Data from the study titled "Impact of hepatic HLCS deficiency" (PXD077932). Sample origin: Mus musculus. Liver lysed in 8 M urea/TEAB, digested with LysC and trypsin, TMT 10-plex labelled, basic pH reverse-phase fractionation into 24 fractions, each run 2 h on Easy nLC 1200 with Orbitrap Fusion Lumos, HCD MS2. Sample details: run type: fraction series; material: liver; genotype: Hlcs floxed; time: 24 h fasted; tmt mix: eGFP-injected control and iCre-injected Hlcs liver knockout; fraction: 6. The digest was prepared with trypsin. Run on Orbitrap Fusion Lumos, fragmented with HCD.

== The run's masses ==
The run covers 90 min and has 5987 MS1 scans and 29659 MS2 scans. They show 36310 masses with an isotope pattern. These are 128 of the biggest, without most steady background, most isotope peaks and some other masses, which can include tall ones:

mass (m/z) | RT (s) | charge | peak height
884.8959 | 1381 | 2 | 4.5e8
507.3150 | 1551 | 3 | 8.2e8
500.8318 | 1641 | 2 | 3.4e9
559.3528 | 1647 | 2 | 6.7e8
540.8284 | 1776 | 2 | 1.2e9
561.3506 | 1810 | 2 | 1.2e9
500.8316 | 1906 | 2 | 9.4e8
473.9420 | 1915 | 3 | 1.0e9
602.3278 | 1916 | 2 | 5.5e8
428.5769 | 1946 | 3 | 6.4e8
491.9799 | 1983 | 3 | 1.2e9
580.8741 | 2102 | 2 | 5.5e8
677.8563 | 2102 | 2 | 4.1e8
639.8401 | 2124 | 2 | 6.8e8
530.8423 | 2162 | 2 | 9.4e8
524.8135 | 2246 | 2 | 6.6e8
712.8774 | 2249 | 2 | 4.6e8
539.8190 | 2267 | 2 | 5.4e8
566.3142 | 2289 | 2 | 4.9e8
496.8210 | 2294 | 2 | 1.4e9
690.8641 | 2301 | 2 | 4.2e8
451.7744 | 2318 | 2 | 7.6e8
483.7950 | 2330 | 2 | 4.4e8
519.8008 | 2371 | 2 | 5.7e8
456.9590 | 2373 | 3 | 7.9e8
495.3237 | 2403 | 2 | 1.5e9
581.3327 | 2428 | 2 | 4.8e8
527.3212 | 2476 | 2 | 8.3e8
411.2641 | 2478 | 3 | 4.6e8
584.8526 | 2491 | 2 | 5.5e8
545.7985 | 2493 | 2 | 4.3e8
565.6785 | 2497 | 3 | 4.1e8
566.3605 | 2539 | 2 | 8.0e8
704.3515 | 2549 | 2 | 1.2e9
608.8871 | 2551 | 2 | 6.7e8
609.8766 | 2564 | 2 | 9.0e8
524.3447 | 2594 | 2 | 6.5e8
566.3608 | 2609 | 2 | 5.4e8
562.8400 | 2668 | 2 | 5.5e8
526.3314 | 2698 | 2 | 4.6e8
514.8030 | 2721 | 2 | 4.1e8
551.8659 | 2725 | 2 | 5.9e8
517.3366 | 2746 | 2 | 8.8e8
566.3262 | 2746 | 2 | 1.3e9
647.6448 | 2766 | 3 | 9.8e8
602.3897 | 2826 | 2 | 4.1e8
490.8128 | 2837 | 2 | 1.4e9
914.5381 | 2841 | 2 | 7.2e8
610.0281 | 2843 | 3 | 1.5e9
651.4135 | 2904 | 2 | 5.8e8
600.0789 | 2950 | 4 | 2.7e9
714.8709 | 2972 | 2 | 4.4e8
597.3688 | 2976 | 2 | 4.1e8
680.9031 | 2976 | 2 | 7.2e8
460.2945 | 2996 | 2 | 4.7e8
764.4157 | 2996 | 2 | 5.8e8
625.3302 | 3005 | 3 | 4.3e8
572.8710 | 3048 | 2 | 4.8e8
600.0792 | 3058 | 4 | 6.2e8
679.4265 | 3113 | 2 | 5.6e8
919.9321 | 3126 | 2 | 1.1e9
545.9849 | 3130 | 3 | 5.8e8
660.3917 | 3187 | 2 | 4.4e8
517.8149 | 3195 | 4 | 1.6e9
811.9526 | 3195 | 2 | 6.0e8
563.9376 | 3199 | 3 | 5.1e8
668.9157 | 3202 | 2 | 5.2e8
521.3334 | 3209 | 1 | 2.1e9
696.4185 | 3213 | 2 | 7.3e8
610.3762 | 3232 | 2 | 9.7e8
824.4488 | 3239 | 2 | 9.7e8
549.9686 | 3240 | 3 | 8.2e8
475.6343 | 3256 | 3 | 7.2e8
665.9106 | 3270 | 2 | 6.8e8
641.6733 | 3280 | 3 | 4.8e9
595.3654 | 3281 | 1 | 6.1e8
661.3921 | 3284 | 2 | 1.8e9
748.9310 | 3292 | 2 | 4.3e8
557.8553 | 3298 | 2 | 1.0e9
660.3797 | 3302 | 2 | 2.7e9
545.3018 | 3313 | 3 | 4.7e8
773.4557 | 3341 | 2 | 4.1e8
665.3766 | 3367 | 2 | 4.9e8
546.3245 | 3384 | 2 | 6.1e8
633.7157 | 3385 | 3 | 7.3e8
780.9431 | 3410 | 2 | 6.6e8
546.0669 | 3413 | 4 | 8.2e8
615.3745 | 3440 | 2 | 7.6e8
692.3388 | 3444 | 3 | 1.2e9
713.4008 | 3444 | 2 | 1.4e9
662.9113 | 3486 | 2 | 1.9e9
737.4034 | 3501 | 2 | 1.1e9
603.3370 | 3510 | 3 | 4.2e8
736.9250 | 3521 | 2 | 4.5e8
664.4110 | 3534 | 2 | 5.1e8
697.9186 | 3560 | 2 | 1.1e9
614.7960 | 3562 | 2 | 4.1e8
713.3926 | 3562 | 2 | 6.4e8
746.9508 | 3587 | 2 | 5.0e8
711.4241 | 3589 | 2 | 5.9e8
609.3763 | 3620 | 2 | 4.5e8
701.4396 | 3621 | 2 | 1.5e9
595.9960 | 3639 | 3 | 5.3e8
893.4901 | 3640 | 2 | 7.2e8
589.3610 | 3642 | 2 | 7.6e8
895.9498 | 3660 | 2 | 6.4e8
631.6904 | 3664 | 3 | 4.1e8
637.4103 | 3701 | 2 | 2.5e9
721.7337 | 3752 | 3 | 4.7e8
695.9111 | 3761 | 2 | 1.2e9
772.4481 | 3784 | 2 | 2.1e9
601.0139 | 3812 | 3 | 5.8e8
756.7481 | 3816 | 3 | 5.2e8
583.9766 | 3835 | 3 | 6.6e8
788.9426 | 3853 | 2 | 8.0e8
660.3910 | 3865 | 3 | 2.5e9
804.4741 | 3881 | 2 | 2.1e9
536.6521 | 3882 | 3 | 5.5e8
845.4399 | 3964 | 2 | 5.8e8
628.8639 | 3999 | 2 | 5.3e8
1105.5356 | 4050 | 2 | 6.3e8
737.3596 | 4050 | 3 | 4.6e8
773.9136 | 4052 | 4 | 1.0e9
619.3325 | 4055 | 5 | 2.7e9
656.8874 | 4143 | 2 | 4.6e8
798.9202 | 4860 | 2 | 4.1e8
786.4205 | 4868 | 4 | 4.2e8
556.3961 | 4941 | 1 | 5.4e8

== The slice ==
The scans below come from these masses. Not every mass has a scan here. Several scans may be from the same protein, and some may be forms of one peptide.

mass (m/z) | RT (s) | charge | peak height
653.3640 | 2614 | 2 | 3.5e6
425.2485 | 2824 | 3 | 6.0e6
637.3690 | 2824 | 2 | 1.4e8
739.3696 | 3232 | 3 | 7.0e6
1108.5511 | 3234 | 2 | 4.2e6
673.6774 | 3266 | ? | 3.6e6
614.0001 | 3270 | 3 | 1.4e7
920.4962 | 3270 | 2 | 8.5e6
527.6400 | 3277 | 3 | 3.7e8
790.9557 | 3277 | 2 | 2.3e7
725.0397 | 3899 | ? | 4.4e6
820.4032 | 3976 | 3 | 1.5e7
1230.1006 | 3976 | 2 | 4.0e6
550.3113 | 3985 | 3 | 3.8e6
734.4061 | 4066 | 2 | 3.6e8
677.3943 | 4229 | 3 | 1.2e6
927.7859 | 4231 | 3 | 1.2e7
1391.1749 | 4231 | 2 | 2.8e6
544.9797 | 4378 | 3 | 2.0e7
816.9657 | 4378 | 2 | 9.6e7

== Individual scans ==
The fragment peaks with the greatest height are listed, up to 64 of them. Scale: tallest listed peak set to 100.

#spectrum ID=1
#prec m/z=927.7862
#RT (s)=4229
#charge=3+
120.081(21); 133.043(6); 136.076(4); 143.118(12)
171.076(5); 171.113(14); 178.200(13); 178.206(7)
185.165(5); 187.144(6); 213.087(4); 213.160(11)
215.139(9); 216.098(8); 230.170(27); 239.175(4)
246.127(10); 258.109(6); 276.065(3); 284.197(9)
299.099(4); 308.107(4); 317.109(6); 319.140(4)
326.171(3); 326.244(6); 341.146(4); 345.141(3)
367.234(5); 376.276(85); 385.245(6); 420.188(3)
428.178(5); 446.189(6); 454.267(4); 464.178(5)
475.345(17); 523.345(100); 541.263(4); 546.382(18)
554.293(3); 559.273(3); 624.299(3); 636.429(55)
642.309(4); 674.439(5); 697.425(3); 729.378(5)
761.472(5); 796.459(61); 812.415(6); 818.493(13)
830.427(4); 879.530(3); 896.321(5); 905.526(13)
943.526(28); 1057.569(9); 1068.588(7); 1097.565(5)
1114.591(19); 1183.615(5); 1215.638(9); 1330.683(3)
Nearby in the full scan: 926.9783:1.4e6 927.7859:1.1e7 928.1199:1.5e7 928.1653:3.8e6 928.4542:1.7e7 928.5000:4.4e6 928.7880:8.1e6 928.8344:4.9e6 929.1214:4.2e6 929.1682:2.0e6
Proposed peptides: {"AVLTSQETLFGGSDC[Carbamidomethyl]TGNFC[Carbamidomethyl]LFK[TMT6plex]": "high, 99%"}
Protein: Serotransferrin (Tf, Q921I1)
Ion assignments:
m/z 120.08: imm(F)
m/z 133.04: imm(C(cam))
m/z 143.12: a2
m/z 171.11: b2
m/z 185.17: internal VL-CO
m/z 187.14: internal LT-CO
m/z 213.16: internal VL
m/z 215.14: internal LT
m/z 216.10: internal SQ
m/z 230.17: whole tag
m/z 258.11: internal QE
m/z 276.07: internal DC[Carbamidomethyl]
m/z 284.20: b3
m/z 308.11: internal FC[Carbamidomethyl]
m/z 317.11: internal GGSD
m/z 319.14: internal GNF
m/z 345.14: internal SQE
m/z 367.23: b4-H2O
m/z 376.28: y1
m/z 385.25: b4
m/z 420.19: internal TGNF
m/z 446.19: internal TSQE
m/z 454.27: b5-H2O
m/z 523.35: y2
m/z 636.43: y3
m/z 729.38: b7
m/z 796.46: y4
m/z 812.42: b8-H2O
m/z 830.43: b8
m/z 1057.57: y6
m/z 1097.57: y7-NH3
m/z 1114.59: y7
m/z 1215.64: y8

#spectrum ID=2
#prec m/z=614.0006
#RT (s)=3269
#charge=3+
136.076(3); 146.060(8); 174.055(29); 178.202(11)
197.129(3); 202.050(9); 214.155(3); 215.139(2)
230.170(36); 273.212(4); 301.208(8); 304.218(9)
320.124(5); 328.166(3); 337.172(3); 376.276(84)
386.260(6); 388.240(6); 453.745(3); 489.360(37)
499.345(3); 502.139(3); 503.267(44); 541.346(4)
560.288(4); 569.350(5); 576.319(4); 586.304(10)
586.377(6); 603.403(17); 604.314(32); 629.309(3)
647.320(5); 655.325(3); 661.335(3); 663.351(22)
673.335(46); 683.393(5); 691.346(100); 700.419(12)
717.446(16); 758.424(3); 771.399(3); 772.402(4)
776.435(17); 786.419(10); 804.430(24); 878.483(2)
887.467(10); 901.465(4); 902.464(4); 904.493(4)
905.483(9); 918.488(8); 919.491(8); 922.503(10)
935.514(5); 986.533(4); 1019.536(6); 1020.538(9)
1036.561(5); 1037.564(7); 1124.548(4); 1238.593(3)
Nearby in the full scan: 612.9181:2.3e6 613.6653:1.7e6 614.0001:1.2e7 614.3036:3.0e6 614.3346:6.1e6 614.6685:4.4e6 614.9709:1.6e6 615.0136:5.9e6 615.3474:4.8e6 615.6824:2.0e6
Proposed peptides: {"[TMT6plex]-ASDTSITW[Dioxidation]NNLK[TMT6plex]": "fairly high, 90%"}
Protein: Serotransferrin (Tf, Q921I1)
Ion assignments:
m/z 197.13: internal IT-H2O
m/z 215.14: internal IT
m/z 230.17: whole tag
m/z 273.21: a1
m/z 301.21: b1
m/z 320.12: internal TW[Dioxidation]
m/z 376.28: y1
m/z 388.24: b2
m/z 489.36: y2
m/z 503.27: b3
m/z 576.32: a4
m/z 586.30: b4-H2O
m/z 586.38: y3-NH3
m/z 603.40: y3
m/z 604.31: b4
m/z 663.35: a5
m/z 673.34: b5-H2O
m/z 691.35: b5
m/z 700.42: y4-NH3
m/z 717.45: y4
m/z 776.44: a6
m/z 786.42: b6-H2O
m/z 804.43: b6
m/z 887.47: b7-H2O
m/z 905.48: b7
m/z 918.49: y5-NH3
m/z 919.49: y5-NH3 isotope
m/z 935.51: y5
m/z 1019.54: y6-NH3
m/z 1036.56: y6
m/z 1037.56: y6 isotope

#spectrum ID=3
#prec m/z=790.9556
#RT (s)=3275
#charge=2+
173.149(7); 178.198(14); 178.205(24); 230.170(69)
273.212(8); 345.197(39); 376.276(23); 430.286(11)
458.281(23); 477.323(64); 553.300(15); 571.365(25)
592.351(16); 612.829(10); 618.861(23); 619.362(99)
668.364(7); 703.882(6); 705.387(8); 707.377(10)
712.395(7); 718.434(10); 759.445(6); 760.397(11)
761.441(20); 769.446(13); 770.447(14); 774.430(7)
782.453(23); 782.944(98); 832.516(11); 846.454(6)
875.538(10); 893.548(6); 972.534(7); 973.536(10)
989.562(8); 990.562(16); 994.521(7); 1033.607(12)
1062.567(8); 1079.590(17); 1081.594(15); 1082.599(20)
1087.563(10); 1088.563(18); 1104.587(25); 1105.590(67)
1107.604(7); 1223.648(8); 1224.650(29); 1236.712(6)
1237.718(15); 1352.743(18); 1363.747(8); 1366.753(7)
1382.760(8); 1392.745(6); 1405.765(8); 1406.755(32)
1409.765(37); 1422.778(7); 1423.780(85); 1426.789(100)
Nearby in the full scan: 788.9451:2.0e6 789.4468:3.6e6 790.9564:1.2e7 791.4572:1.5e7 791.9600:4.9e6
Proposed peptides: {"[TMT6plex]-DLLFRDDTK[TMT6plex]": "high, 99%"}
Protein: Serotransferrin (Tf, Q921I1)
Ion assignments:
m/z 230.17: whole tag
m/z 345.20: b1
m/z 376.28: y1
m/z 430.29: a2
m/z 458.28: b2
m/z 477.32: y2
m/z 571.37: b3
m/z 592.35: y3
m/z 618.86: y8++
m/z 707.38: y4
m/z 718.43: b4
m/z 846.45: y5-NH3
m/z 972.53: b6-NH3
m/z 989.56: b6
m/z 1087.56: b7-NH3
m/z 1104.59: b7
m/z 1236.71: y8

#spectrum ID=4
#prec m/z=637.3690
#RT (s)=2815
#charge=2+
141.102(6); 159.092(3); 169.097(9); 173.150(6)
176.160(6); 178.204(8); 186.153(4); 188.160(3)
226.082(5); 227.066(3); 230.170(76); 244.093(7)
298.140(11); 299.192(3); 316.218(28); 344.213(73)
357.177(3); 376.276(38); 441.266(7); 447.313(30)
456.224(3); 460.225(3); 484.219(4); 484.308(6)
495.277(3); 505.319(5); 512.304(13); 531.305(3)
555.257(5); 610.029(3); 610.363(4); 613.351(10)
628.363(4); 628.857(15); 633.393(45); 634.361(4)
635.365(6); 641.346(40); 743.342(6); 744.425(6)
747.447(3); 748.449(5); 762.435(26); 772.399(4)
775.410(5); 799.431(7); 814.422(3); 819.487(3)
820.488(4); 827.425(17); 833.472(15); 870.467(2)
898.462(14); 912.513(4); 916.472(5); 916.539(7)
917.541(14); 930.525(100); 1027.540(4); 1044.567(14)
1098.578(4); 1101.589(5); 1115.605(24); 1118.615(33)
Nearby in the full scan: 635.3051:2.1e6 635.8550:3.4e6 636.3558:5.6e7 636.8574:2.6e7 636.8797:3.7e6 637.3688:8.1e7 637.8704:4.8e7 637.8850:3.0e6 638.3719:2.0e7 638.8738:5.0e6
Proposed peptides: {"[TMT6plex]-NPAEWAK[TMT6plex]": "high, 99%"}
Protein: Serotransferrin (Tf, Q921I1)
Ion assignments:
m/z 141.10: internal PA-CO
m/z 159.09: imm(W)
m/z 169.10: internal PA
m/z 230.17: whole tag
m/z 298.14: internal PAE
m/z 316.22: a1
m/z 344.21: b1
m/z 376.28: y1
m/z 441.27: b2
m/z 447.31: y2
m/z 484.22: internal PAEW
m/z 484.31: a3
m/z 495.28: b3-NH3
m/z 512.30: b3
m/z 555.26: internal PAEWA
m/z 613.35: a4
m/z 628.36: precursor-H2O++
m/z 628.86: precursor-NH3++
m/z 633.39: y3
m/z 641.35: b4
m/z 744.43: y4-H2O
m/z 762.44: y4
m/z 799.43: a5
m/z 827.43: b5
m/z 833.47: y5
m/z 870.47: a6
m/z 898.46: b6
m/z 912.51: y6-H2O
m/z 930.53: y6

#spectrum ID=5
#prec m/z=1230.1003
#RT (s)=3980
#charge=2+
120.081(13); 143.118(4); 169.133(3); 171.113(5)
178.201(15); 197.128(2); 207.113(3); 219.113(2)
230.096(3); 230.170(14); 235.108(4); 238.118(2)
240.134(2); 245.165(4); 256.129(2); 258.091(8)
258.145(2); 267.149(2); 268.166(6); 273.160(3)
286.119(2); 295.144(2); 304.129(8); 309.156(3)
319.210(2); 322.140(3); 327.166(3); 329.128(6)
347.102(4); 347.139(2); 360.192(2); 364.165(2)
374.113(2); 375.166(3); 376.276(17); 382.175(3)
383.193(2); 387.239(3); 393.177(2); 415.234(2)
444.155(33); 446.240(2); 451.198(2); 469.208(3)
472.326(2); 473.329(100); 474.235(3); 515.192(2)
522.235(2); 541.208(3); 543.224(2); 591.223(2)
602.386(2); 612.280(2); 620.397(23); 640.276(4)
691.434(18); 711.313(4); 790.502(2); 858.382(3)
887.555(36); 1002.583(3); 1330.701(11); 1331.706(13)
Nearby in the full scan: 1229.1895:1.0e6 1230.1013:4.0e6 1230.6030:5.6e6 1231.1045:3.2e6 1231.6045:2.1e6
Proposed peptides: {"AVSSFFSGSC[Carbamidomethyl]VPC[Carbamidomethyl]ADPVAFPK[TMT6plex]": "high, 99%"}
Protein: Serotransferrin (Tf, Q921I1)
Ion assignments:
m/z 120.08: imm(F)
m/z 143.12: a2
m/z 169.13: internal VP-CO
m/z 171.11: b2
m/z 197.13: internal VP
m/z 207.11: internal SF-CO
m/z 219.11: internal AF
m/z 230.10: internal PC[Carbamidomethyl]-CO
m/z 230.17: whole tag
m/z 235.11: internal SF
m/z 240.13: b3-H2O
m/z 258.09: internal PC[Carbamidomethyl]
m/z 258.15: b3
m/z 267.15: internal FF-CO
m/z 268.17: internal PVA
m/z 295.14: internal FF
m/z 304.13: internal SSF-H2O
m/z 322.14: internal SSF
m/z 327.17: b4-H2O
m/z 329.13: internal PC[Carbamidomethyl]A
m/z 347.10: internal C[Carbamidomethyl]AD
m/z 347.14: internal SC[Carbamidomethyl]V
m/z 364.17: internal SFF-H2O
m/z 376.28: y1
m/z 382.18: internal SFF
m/z 383.19: internal ADPV
m/z 415.23: internal PVAF
m/z 444.16: internal PC[Carbamidomethyl]AD
m/z 469.21: internal SSFF
m/z 473.33: y2
m/z 474.24: b5-H2O
m/z 541.21: internal PC[Carbamidomethyl]ADP
m/z 602.39: y3-H2O
m/z 620.40: y3
m/z 640.28: internal PC[Carbamidomethyl]ADPV
m/z 691.43: y4
m/z 790.50: y5
m/z 887.56: y6
m/z 1002.58: y7
m/z 1330.70: y10
m/z 1331.71: y10 isotope

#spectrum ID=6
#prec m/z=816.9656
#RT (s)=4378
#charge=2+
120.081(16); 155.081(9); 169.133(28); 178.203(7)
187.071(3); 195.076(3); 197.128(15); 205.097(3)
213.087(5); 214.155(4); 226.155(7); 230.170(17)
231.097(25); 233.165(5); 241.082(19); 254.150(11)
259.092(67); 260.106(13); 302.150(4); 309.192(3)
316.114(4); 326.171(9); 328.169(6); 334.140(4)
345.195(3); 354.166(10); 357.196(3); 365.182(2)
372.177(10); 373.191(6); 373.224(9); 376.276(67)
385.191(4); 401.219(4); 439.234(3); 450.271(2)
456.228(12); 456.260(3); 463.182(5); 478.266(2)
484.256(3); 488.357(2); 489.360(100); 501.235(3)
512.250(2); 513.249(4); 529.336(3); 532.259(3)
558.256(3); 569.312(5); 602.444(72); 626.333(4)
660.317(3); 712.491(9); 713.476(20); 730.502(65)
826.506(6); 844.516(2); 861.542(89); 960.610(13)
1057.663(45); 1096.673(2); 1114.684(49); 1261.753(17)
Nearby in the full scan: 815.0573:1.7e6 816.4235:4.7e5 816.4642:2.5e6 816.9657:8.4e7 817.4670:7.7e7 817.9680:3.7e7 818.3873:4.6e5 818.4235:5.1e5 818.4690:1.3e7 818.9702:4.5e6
Proposed peptides: {"EEIFGPVMQILK[TMT6plex]": "high, 99%"}
Protein: Aldehyde dehydrogenase, mitochondrial (Aldh2, P47738)
Ion assignments:
m/z 120.08: imm(F)
m/z 155.08: internal GP
m/z 169.13: internal PV-CO
m/z 197.13: internal PV
m/z 205.10: internal FG
m/z 230.17: whole tag
m/z 231.10: a2
m/z 241.08: b2-H2O
m/z 254.15: internal GPV
m/z 259.09: b2
m/z 260.11: internal MQ
m/z 302.15: internal FGP
m/z 328.17: internal PVM
m/z 354.17: b3-H2O
m/z 372.18: b3
m/z 373.19: internal MQI
m/z 376.28: y1
m/z 385.19: internal GPVM
m/z 401.22: internal FGPV
m/z 456.23: internal PVMQ
m/z 489.36: y2
m/z 501.24: b4-H2O
m/z 529.34: y7++
m/z 558.26: b5-H2O
m/z 569.31: internal PVMQI
m/z 602.44: y3
m/z 712.49: y4-H2O
m/z 713.48: y4-NH3
m/z 730.50: y4
m/z 844.52: y5-NH3
m/z 861.54: y5
m/z 960.61: y6
m/z 1057.66: y7
m/z 1114.68: y8
m/z 1261.75: y9

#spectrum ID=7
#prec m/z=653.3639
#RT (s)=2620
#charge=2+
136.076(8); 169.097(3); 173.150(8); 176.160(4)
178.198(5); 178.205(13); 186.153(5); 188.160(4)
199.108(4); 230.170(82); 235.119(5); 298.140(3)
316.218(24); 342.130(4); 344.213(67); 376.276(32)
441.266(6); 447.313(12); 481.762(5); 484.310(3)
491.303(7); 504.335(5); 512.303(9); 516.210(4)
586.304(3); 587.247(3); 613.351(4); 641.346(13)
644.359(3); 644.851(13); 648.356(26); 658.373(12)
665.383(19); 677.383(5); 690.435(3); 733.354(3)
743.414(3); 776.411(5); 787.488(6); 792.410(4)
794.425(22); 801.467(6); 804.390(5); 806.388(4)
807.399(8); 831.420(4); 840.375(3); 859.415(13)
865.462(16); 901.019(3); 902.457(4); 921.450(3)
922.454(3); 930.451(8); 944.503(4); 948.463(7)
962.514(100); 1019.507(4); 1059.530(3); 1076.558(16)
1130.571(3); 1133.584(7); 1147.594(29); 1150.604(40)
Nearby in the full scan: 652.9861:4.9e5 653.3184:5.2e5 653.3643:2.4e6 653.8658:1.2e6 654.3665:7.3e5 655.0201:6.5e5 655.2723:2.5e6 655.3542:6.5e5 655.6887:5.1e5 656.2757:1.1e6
Compared with scan 4, the neutral mass is about 31.99 Da heavier. Shared peaks include scan 4's b1, b2, b3, b4, y1 and y2. Moved by the same mass: scan 4's b5 to 859.42, b6 to 930.45, y3 to 665.38, y4 to 794.43, y5 to 865.46.
Proposed peptides: {"[TMT6plex]-NPAEW[Dioxidation]AK[TMT6plex]": "fairly high, 90%"}
Protein: Serotransferrin (Tf, Q921I1)
Ion assignments:
m/z 169.10: internal PA
m/z 230.17: whole tag
m/z 298.14: internal PAE
m/z 316.22: a1
m/z 344.21: b1
m/z 376.28: y1
m/z 441.27: b2
m/z 447.31: y2
m/z 481.76: y6++
m/z 484.31: a3
m/z 512.30: b3
m/z 516.21: internal PAEW[Dioxidation]
m/z 587.25: internal PAEW[Dioxidation]A
m/z 613.35: a4
m/z 641.35: b4
m/z 644.36: precursor-H2O++
m/z 644.85: precursor-NH3++
m/z 648.36: y3-NH3
m/z 665.38: y3
m/z 776.41: y4-H2O
m/z 794.43: y4
m/z 831.42: a5
m/z 859.42: b5
m/z 865.46: y5
m/z 902.46: a6
m/z 930.45: b6
m/z 944.50: y6-H2O
m/z 962.51: y6

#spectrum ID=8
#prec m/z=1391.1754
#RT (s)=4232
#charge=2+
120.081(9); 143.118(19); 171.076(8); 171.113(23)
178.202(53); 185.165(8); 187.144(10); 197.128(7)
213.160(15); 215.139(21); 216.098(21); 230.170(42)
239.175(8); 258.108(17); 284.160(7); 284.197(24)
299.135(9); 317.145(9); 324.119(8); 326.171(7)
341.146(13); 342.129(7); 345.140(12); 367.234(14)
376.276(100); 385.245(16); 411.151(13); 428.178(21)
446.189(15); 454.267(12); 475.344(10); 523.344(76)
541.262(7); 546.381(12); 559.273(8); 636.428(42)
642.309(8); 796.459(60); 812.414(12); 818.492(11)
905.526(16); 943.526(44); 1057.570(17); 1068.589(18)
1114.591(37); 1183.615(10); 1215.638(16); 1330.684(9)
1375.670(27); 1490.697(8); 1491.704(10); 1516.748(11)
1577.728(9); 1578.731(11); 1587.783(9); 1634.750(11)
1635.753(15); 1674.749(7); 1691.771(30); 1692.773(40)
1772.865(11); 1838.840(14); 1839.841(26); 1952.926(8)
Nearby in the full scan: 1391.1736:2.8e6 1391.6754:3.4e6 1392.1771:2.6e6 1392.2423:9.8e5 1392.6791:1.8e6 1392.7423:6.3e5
Same neutral mass as scan 1, in a different charge state and at about the same time. Shared peaks include that scan's b4, y1, y2, y3, y4, y6, y7 and y8.
Proposed peptides: {"AVLTSQETLFGGSDC[Carbamidomethyl]TGNFC[Carbamidomethyl]LFK[TMT6plex]": "high, 99%"}
Protein: Serotransferrin (Tf, Q921I1)
Ion assignments:
m/z 120.08: imm(F)
m/z 143.12: a2
m/z 171.11: b2
m/z 185.17: internal VL-CO
m/z 187.14: internal LT-CO
m/z 197.13: internal LT-H2O
m/z 213.16: internal VL
m/z 215.14: internal LT
m/z 216.10: internal SQ
m/z 230.17: whole tag
m/z 258.11: internal QE
m/z 284.20: b3
m/z 299.14: internal TSQ-H2O
m/z 317.15: internal TSQ
m/z 345.14: internal SQE
m/z 367.23: b4-H2O
m/z 376.28: y1
m/z 385.25: b4
m/z 446.19: internal TSQE
m/z 454.27: b5-H2O
m/z 523.34: y2
m/z 636.43: y3
m/z 796.46: y4
m/z 812.41: b8-H2O
m/z 1057.57: y6
m/z 1114.59: y7
m/z 1215.64: y8
m/z 1375.67: y9
m/z 1490.70: y10
m/z 1491.70: y10 isotope
m/z 1577.73: y11
m/z 1578.73: y11 isotope
m/z 1634.75: y12
m/z 1635.75: y12 isotope
m/z 1674.75: y13-NH3
m/z 1691.77: y13
m/z 1692.77: y13 isotope

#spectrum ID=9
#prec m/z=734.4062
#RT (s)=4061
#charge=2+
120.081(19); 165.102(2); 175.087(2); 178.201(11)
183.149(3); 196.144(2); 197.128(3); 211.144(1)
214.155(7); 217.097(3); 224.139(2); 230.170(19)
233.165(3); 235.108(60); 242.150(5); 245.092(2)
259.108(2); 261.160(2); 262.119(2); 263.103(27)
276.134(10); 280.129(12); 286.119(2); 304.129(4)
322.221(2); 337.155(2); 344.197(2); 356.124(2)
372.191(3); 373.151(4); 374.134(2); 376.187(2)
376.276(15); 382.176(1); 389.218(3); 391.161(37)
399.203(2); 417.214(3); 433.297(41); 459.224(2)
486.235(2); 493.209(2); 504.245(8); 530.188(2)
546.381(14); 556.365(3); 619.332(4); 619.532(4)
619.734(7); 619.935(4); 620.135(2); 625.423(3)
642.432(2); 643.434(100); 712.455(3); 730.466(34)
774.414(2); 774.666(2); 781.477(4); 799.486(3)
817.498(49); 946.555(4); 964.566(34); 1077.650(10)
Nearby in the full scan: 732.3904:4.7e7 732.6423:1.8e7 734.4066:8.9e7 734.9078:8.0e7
Proposed peptides: {"DFQLFSSPLGK[TMT6plex]": "high, 99%"}
Protein: Serotransferrin (Tf, Q921I1)
Ion assignments:
m/z 120.08: imm(F)
m/z 183.15: internal PL-CO
m/z 211.14: internal PL
m/z 214.16: internal QL-CO
m/z 230.17: whole tag
m/z 233.17: internal LF-CO
m/z 235.11: a2
m/z 242.15: internal QL
m/z 245.09: b2-H2O
m/z 261.16: internal LF
m/z 263.10: b2
m/z 276.13: internal FQ
m/z 373.15: b3-H2O
m/z 374.13: b3-NH3
m/z 376.28: y1
m/z 389.22: internal FQL
m/z 391.16: b3
m/z 433.30: y2
m/z 486.24: b4-H2O
m/z 504.25: b4
m/z 546.38: y3
m/z 625.42: y4-H2O
m/z 643.43: y4
m/z 712.46: y5-H2O
m/z 730.47: y5
m/z 799.49: y6-H2O
m/z 817.50: y6
m/z 946.56: y7-H2O
m/z 964.57: y7
m/z 1077.65: y8

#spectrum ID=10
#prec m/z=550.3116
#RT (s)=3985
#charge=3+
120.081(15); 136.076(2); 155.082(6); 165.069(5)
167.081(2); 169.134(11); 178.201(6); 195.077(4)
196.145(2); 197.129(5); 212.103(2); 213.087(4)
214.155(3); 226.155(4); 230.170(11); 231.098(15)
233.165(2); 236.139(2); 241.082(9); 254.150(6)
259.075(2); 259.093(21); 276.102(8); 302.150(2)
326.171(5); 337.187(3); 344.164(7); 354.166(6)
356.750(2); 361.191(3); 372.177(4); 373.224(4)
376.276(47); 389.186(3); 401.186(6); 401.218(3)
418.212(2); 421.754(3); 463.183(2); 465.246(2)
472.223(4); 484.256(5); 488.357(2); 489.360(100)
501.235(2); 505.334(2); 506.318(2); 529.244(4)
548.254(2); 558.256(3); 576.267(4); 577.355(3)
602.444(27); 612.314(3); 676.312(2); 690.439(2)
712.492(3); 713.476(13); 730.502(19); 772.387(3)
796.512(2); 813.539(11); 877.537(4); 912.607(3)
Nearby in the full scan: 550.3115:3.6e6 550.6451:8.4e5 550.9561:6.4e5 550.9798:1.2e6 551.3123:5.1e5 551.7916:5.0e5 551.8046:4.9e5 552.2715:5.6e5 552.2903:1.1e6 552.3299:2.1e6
Against scan 6, this peptide measures about 16.00 Da heavier. Shared peaks include scan 6's b2, b3, y1, y2, y3 and y4. Moved by the same mass: scan 6's y5 to 877.54.
Proposed peptides: {"EEIFGPVM[Oxidation]QILK[TMT6plex]": "high, 99%"}
Protein: Aldehyde dehydrogenase, mitochondrial (Aldh2, P47738)
Ion assignments:
m/z 120.08: imm(F)
m/z 155.08: internal GP
m/z 169.13: internal PV-CO
m/z 197.13: internal PV
m/z 230.17: whole tag
m/z 231.10: a2
m/z 241.08: b2-H2O
m/z 254.15: internal GPV
m/z 259.09: b2
m/z 276.10: internal M[Oxidation]Q
m/z 302.15: internal FGP
m/z 344.16: internal PVM[Oxidation]
m/z 354.17: b3-H2O
m/z 372.18: b3
m/z 376.28: y1
m/z 389.19: internal M[Oxidation]QI
m/z 401.19: internal GPVM[Oxidation]
m/z 401.22: internal FGPV
m/z 472.22: internal PVM[Oxidation]Q
m/z 489.36: y2
m/z 501.24: b4-H2O
m/z 558.26: b5-H2O
m/z 576.27: b5
m/z 602.44: y3
m/z 712.49: y4-H2O
m/z 713.48: y4-NH3
m/z 730.50: y4
m/z 772.39: b7
m/z 813.54: y5-CH4SO
m/z 877.54: y5
m/z 912.61: y6-CH4SO

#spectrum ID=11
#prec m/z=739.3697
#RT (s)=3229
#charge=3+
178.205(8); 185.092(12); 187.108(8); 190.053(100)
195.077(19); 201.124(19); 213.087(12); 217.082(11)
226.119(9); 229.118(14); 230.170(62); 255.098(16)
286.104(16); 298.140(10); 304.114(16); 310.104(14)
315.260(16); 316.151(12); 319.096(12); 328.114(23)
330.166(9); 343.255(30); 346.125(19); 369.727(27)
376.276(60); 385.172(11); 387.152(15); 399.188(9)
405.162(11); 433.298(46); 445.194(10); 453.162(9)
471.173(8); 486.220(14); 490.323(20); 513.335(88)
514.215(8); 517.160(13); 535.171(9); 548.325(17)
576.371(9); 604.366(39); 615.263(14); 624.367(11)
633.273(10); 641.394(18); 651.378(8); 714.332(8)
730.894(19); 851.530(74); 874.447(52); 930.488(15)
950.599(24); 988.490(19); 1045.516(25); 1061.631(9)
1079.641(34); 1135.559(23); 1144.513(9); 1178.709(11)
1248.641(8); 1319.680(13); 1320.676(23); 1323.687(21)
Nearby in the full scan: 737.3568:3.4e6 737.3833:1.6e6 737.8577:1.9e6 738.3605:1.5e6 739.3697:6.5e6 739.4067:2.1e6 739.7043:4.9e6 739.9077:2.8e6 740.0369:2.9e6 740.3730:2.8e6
Proposed peptides: {"[Acetyl]-M[Oxidation]ETDVTSDTVEVLPQHK[TMT6plex]": "high, 99%"}
Protein: Acyl-CoA dehydrogenase family member 11 (Acad11, Q80XL6)
Ion assignments:
m/z 190.05: b1
m/z 230.17: whole tag
m/z 255.10: b2-CH4SO
m/z 286.10: internal TSD-H2O
m/z 298.14: internal TDV-H2O
m/z 304.11: internal TSD
m/z 316.15: internal TDV
m/z 319.10: b2
m/z 328.11: internal ETD-H2O
m/z 330.17: internal TVE
m/z 346.13: internal ETD
m/z 369.73: y4++
m/z 376.28: y1
m/z 405.16: internal TSDT
m/z 445.19: internal ETDV
m/z 471.17: b4-CH4SO
m/z 513.34: y2
m/z 517.16: b4-H2O
m/z 535.17: b4
m/z 624.37: y3-NH3
m/z 641.39: y3
m/z 851.53: y5
m/z 950.60: y6
m/z 1061.63: y7-H2O
m/z 1079.64: y7
m/z 1178.71: y8

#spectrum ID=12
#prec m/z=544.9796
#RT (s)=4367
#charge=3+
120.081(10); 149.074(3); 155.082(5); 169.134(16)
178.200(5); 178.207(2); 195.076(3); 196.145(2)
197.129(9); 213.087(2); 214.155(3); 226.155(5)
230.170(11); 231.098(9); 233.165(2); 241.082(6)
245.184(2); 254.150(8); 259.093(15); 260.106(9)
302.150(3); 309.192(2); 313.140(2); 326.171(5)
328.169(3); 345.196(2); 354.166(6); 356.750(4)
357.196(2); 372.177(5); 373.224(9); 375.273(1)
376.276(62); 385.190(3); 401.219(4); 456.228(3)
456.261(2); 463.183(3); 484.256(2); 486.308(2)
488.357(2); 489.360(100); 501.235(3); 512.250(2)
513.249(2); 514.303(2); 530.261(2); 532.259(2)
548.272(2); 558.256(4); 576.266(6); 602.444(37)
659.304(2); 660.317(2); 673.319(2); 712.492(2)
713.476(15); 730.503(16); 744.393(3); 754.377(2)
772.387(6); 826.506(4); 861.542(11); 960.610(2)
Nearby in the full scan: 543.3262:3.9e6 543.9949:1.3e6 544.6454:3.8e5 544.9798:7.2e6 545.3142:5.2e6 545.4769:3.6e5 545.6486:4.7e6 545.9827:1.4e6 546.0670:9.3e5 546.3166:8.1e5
The same neutral mass as scan 6, at another charge and at about the same time. Recurring here: scan 6's b2, b3, y1, y2, y3, y4, y5 and y6.
Proposed peptides: {"EEIFGPVMQILK[TMT6plex]": "high, 99%"}
Protein: Aldehyde dehydrogenase, mitochondrial (Aldh2, P47738)
Ion assignments:
m/z 120.08: imm(F)
m/z 155.08: internal GP
m/z 169.13: internal PV-CO
m/z 197.13: internal PV
m/z 230.17: whole tag
m/z 231.10: a2
m/z 241.08: b2-H2O
m/z 245.18: y2++
m/z 254.15: internal GPV
m/z 259.09: b2
m/z 260.11: internal MQ
m/z 302.15: internal FGP
m/z 328.17: internal PVM
m/z 354.17: b3-H2O
m/z 372.18: b3
m/z 376.28: y1
m/z 385.19: internal GPVM
m/z 401.22: internal FGPV
m/z 456.23: internal PVMQ
m/z 489.36: y2
m/z 501.24: b4-H2O
m/z 548.27: a5
m/z 558.26: b5-H2O
m/z 576.27: b5
m/z 602.44: y3
m/z 673.32: b6
m/z 712.49: y4-H2O
m/z 713.48: y4-NH3
m/z 730.50: y4
m/z 744.39: a7
m/z 754.38: b7-H2O
m/z 772.39: b7
m/z 861.54: y5
m/z 960.61: y6

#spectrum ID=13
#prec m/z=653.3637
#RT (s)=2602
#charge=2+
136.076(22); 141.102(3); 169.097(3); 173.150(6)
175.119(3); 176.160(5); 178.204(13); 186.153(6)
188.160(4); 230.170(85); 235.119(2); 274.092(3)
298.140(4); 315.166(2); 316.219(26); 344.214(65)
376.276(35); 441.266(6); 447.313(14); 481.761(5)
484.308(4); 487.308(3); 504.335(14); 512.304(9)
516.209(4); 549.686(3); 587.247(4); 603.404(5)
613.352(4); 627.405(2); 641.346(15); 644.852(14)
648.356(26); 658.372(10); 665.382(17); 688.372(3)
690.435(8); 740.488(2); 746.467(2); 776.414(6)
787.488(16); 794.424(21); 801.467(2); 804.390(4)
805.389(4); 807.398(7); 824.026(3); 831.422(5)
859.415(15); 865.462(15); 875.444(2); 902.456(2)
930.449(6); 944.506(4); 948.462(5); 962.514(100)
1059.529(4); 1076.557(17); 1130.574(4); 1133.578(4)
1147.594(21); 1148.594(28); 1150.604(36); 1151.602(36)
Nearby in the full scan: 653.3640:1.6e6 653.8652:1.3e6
The same precursor as scan 7 and at about the same time. Shared peaks include that scan's b6, y1, y2, y3, y4, y5, y6 and y6++.
Proposed peptides: {"[TMT6plex]-NPAEW[Dioxidation]AK[TMT6plex]": "fairly high, 90%"}
Protein: Serotransferrin (Tf, Q921I1)
Ion assignments:
m/z 141.10: internal PA-CO
m/z 169.10: internal PA
m/z 230.17: whole tag
m/z 298.14: internal PAE
m/z 316.22: a1
m/z 344.21: b1
m/z 376.28: y1
m/z 441.27: b2
m/z 447.31: y2
m/z 481.76: y6++
m/z 484.31: a3
m/z 512.30: b3
m/z 516.21: internal PAEW[Dioxidation]
m/z 587.25: internal PAEW[Dioxidation]A
m/z 613.35: a4
m/z 641.35: b4
m/z 644.85: precursor-NH3++
m/z 648.36: y3-NH3
m/z 665.38: y3
m/z 776.41: y4-H2O
m/z 794.42: y4
m/z 831.42: a5
m/z 859.42: b5
m/z 865.46: y5
m/z 902.46: a6
m/z 930.45: b6
m/z 944.51: y6-H2O
m/z 962.51: y6

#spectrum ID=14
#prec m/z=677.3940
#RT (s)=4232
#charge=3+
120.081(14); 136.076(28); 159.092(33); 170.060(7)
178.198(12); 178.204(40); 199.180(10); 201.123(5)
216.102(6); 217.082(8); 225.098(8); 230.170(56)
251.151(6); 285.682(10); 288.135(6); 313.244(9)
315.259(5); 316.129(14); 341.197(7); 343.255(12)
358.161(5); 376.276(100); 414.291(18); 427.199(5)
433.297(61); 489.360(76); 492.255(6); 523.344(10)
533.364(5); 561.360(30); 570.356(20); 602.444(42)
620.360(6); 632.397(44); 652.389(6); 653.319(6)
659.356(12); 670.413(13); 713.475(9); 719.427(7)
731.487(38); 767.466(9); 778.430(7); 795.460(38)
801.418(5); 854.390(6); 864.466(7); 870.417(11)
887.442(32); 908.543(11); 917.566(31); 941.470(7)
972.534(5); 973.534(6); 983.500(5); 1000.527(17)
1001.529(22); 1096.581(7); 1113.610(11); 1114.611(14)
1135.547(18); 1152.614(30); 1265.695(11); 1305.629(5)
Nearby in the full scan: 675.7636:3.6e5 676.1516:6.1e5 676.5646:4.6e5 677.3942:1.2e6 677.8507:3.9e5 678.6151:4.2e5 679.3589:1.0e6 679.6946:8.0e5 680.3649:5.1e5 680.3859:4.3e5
Proposed peptides: {"NNGK[TMT6plex]EDLIWEILK[TMT6plex]": "high, 99%"}
Protein: Serotransferrin (Tf, Q921I1)
Ion assignments:
m/z 159.09: imm(W)
m/z 230.17: whole tag
m/z 358.16: internal EDL
m/z 376.28: y1
m/z 489.36: y2
m/z 492.26: b7-NH3++
m/z 602.44: y3
m/z 659.36: internal GK[TMT6plex]ED
m/z 713.48: y4-H2O
m/z 731.49: y4
m/z 870.42: b6-NH3
m/z 887.44: b6
m/z 917.57: y5
m/z 972.53: a7
m/z 973.53: a7 isotope
m/z 983.50: b7-NH3
m/z 1000.53: b7
m/z 1001.53: b7 isotope
m/z 1096.58: b8-NH3
m/z 1113.61: b8
m/z 1114.61: b8 isotope

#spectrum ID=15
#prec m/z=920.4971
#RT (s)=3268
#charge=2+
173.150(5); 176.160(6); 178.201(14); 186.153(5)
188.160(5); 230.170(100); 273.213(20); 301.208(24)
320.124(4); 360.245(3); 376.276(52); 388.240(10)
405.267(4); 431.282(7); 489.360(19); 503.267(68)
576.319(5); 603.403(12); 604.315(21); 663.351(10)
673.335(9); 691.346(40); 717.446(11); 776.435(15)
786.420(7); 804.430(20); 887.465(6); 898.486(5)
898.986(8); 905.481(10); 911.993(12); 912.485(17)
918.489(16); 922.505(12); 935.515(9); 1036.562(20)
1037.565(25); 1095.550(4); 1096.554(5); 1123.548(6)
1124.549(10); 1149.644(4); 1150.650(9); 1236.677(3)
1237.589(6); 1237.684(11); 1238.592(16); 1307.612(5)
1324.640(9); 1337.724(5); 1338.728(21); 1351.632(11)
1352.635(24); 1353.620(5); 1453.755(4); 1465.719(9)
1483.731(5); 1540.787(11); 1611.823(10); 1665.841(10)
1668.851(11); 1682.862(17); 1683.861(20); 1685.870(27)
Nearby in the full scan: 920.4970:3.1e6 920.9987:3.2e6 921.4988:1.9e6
Same neutral mass as scan 2, in a different charge state and at about the same time. Recurring here: that scan's b6, b7, y1, y2, y3, y4, y5 and y6.
Proposed peptides: {"[TMT6plex]-ASDTSITW[Dioxidation]NNLK[TMT6plex]": "fairly high, 90%"}
Protein: Serotransferrin (Tf, Q921I1)
Ion assignments:
m/z 230.17: whole tag
m/z 273.21: a1
m/z 301.21: b1
m/z 320.12: internal TW[Dioxidation]
m/z 360.25: a2
m/z 376.28: y1
m/z 388.24: b2
m/z 489.36: y2
m/z 503.27: b3
m/z 576.32: a4
m/z 603.40: y3
m/z 604.32: b4
m/z 663.35: a5
m/z 673.34: b5-H2O
m/z 691.35: b5
m/z 717.45: y4
m/z 776.44: a6
m/z 786.42: b6-H2O
m/z 804.43: b6
m/z 887.47: b7-H2O
m/z 905.48: b7
m/z 918.49: y5-NH3
m/z 935.52: y5
m/z 1036.56: y6
m/z 1037.57: y6 isotope
m/z 1095.55: a8
m/z 1096.55: a8 isotope
m/z 1123.55: b8
m/z 1149.64: y7
m/z 1236.68: y8
m/z 1237.59: b9
m/z 1337.72: y9
m/z 1351.63: b10

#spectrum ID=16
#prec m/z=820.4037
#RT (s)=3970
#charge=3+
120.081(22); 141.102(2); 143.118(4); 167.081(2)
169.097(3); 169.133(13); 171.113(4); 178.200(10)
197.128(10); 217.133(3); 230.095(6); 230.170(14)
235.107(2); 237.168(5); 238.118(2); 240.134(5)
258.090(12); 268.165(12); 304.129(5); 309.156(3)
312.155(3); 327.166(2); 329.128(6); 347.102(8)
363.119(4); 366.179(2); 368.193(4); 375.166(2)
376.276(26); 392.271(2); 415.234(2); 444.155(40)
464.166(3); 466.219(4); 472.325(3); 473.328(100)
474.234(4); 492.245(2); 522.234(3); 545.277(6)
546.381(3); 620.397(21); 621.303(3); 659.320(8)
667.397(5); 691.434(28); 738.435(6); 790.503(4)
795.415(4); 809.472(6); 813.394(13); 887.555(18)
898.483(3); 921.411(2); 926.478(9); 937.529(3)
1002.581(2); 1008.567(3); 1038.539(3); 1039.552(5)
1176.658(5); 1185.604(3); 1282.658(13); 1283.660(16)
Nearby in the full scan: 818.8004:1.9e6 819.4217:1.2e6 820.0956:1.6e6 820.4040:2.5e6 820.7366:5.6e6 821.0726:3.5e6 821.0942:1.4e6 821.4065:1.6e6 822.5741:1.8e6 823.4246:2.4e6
Same neutral mass as scan 5, at another charge and at about the same time. Recurring here: that scan's b2, y1, y2, y3, y4, y5, y6 and y7.
Proposed peptides: {"AVSSFFSGSC[Carbamidomethyl]VPC[Carbamidomethyl]ADPVAFPK[TMT6plex]": "high, 99%"}
Protein: Serotransferrin (Tf, Q921I1)
Ion assignments:
m/z 120.08: imm(F)
m/z 143.12: a2
m/z 169.13: internal VP-CO
m/z 171.11: b2
m/z 197.13: internal VP
m/z 230.10: internal PC[Carbamidomethyl]-CO
m/z 230.17: whole tag
m/z 235.11: internal SF
m/z 237.17: y2++
m/z 240.13: b3-H2O
m/z 258.09: internal PC[Carbamidomethyl]
m/z 268.17: internal PVA
m/z 312.16: internal DPV
m/z 327.17: b4-H2O
m/z 329.13: internal PC[Carbamidomethyl]A
m/z 347.10: internal C[Carbamidomethyl]AD
m/z 376.28: y1
m/z 415.23: internal PVAF
m/z 444.16: internal PC[Carbamidomethyl]AD
m/z 473.33: y2
m/z 474.23: b5-H2O
m/z 492.25: b5
m/z 620.40: y3
m/z 621.30: b6-H2O
m/z 691.43: y4
m/z 790.50: y5
m/z 887.56: y6
m/z 1002.58: y7

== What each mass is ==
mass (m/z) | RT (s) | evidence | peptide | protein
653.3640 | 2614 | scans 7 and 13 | [TMT6plex]-NPAEW[Dioxidation]AK[TMT6plex] | Tf
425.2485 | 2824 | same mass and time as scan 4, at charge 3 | [TMT6plex]-NPAEWAK[TMT6plex] | Tf
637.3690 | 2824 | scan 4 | [TMT6plex]-NPAEWAK[TMT6plex] | Tf
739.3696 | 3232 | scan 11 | [Acetyl]-M[Oxidation]ETDVTSDTVEVLPQHK[TMT6plex] | Acad11
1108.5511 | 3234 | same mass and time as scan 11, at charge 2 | [Acetyl]-M[Oxidation]ETDVTSDTVEVLPQHK[TMT6plex] | Acad11
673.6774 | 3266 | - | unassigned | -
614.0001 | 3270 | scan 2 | [TMT6plex]-ASDTSITW[Dioxidation]NNLK[TMT6plex] | Tf
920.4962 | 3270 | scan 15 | [TMT6plex]-ASDTSITW[Dioxidation]NNLK[TMT6plex] | Tf
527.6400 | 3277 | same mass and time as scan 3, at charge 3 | [TMT6plex]-DLLFRDDTK[TMT6plex] | Tf
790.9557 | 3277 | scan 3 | [TMT6plex]-DLLFRDDTK[TMT6plex] | Tf
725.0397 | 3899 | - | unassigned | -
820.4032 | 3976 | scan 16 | AVSSFFSGSC[Carbamidomethyl]VPC[Carbamidomethyl]ADPVAFPK[TMT6plex] | Tf
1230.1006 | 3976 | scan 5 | AVSSFFSGSC[Carbamidomethyl]VPC[Carbamidomethyl]ADPVAFPK[TMT6plex] | Tf
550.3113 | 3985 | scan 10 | EEIFGPVM[Oxidation]QILK[TMT6plex] | Aldh2
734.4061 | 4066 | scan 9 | DFQLFSSPLGK[TMT6plex] | Tf
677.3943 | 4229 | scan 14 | NNGK[TMT6plex]EDLIWEILK[TMT6plex] | Tf
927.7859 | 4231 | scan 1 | AVLTSQETLFGGSDC[Carbamidomethyl]TGNFC[Carbamidomethyl]LFK[TMT6plex] | Tf
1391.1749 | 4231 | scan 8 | AVLTSQETLFGGSDC[Carbamidomethyl]TGNFC[Carbamidomethyl]LFK[TMT6plex] | Tf
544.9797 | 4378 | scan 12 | EEIFGPVMQILK[TMT6plex] | Aldh2
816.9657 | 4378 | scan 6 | EEIFGPVMQILK[TMT6plex] | Aldh2

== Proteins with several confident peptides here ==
- Scans 1, 2, 3, 4, 5, 7, 8, 9, 13, 14, 15 and 16: 7 peptides of Serotransferrin (Tf, Q921I1). These scans cover residues 168-188, 275-287, 300-310, 456-467, 566-572, 619-641 and 646-654 of its 697 residues.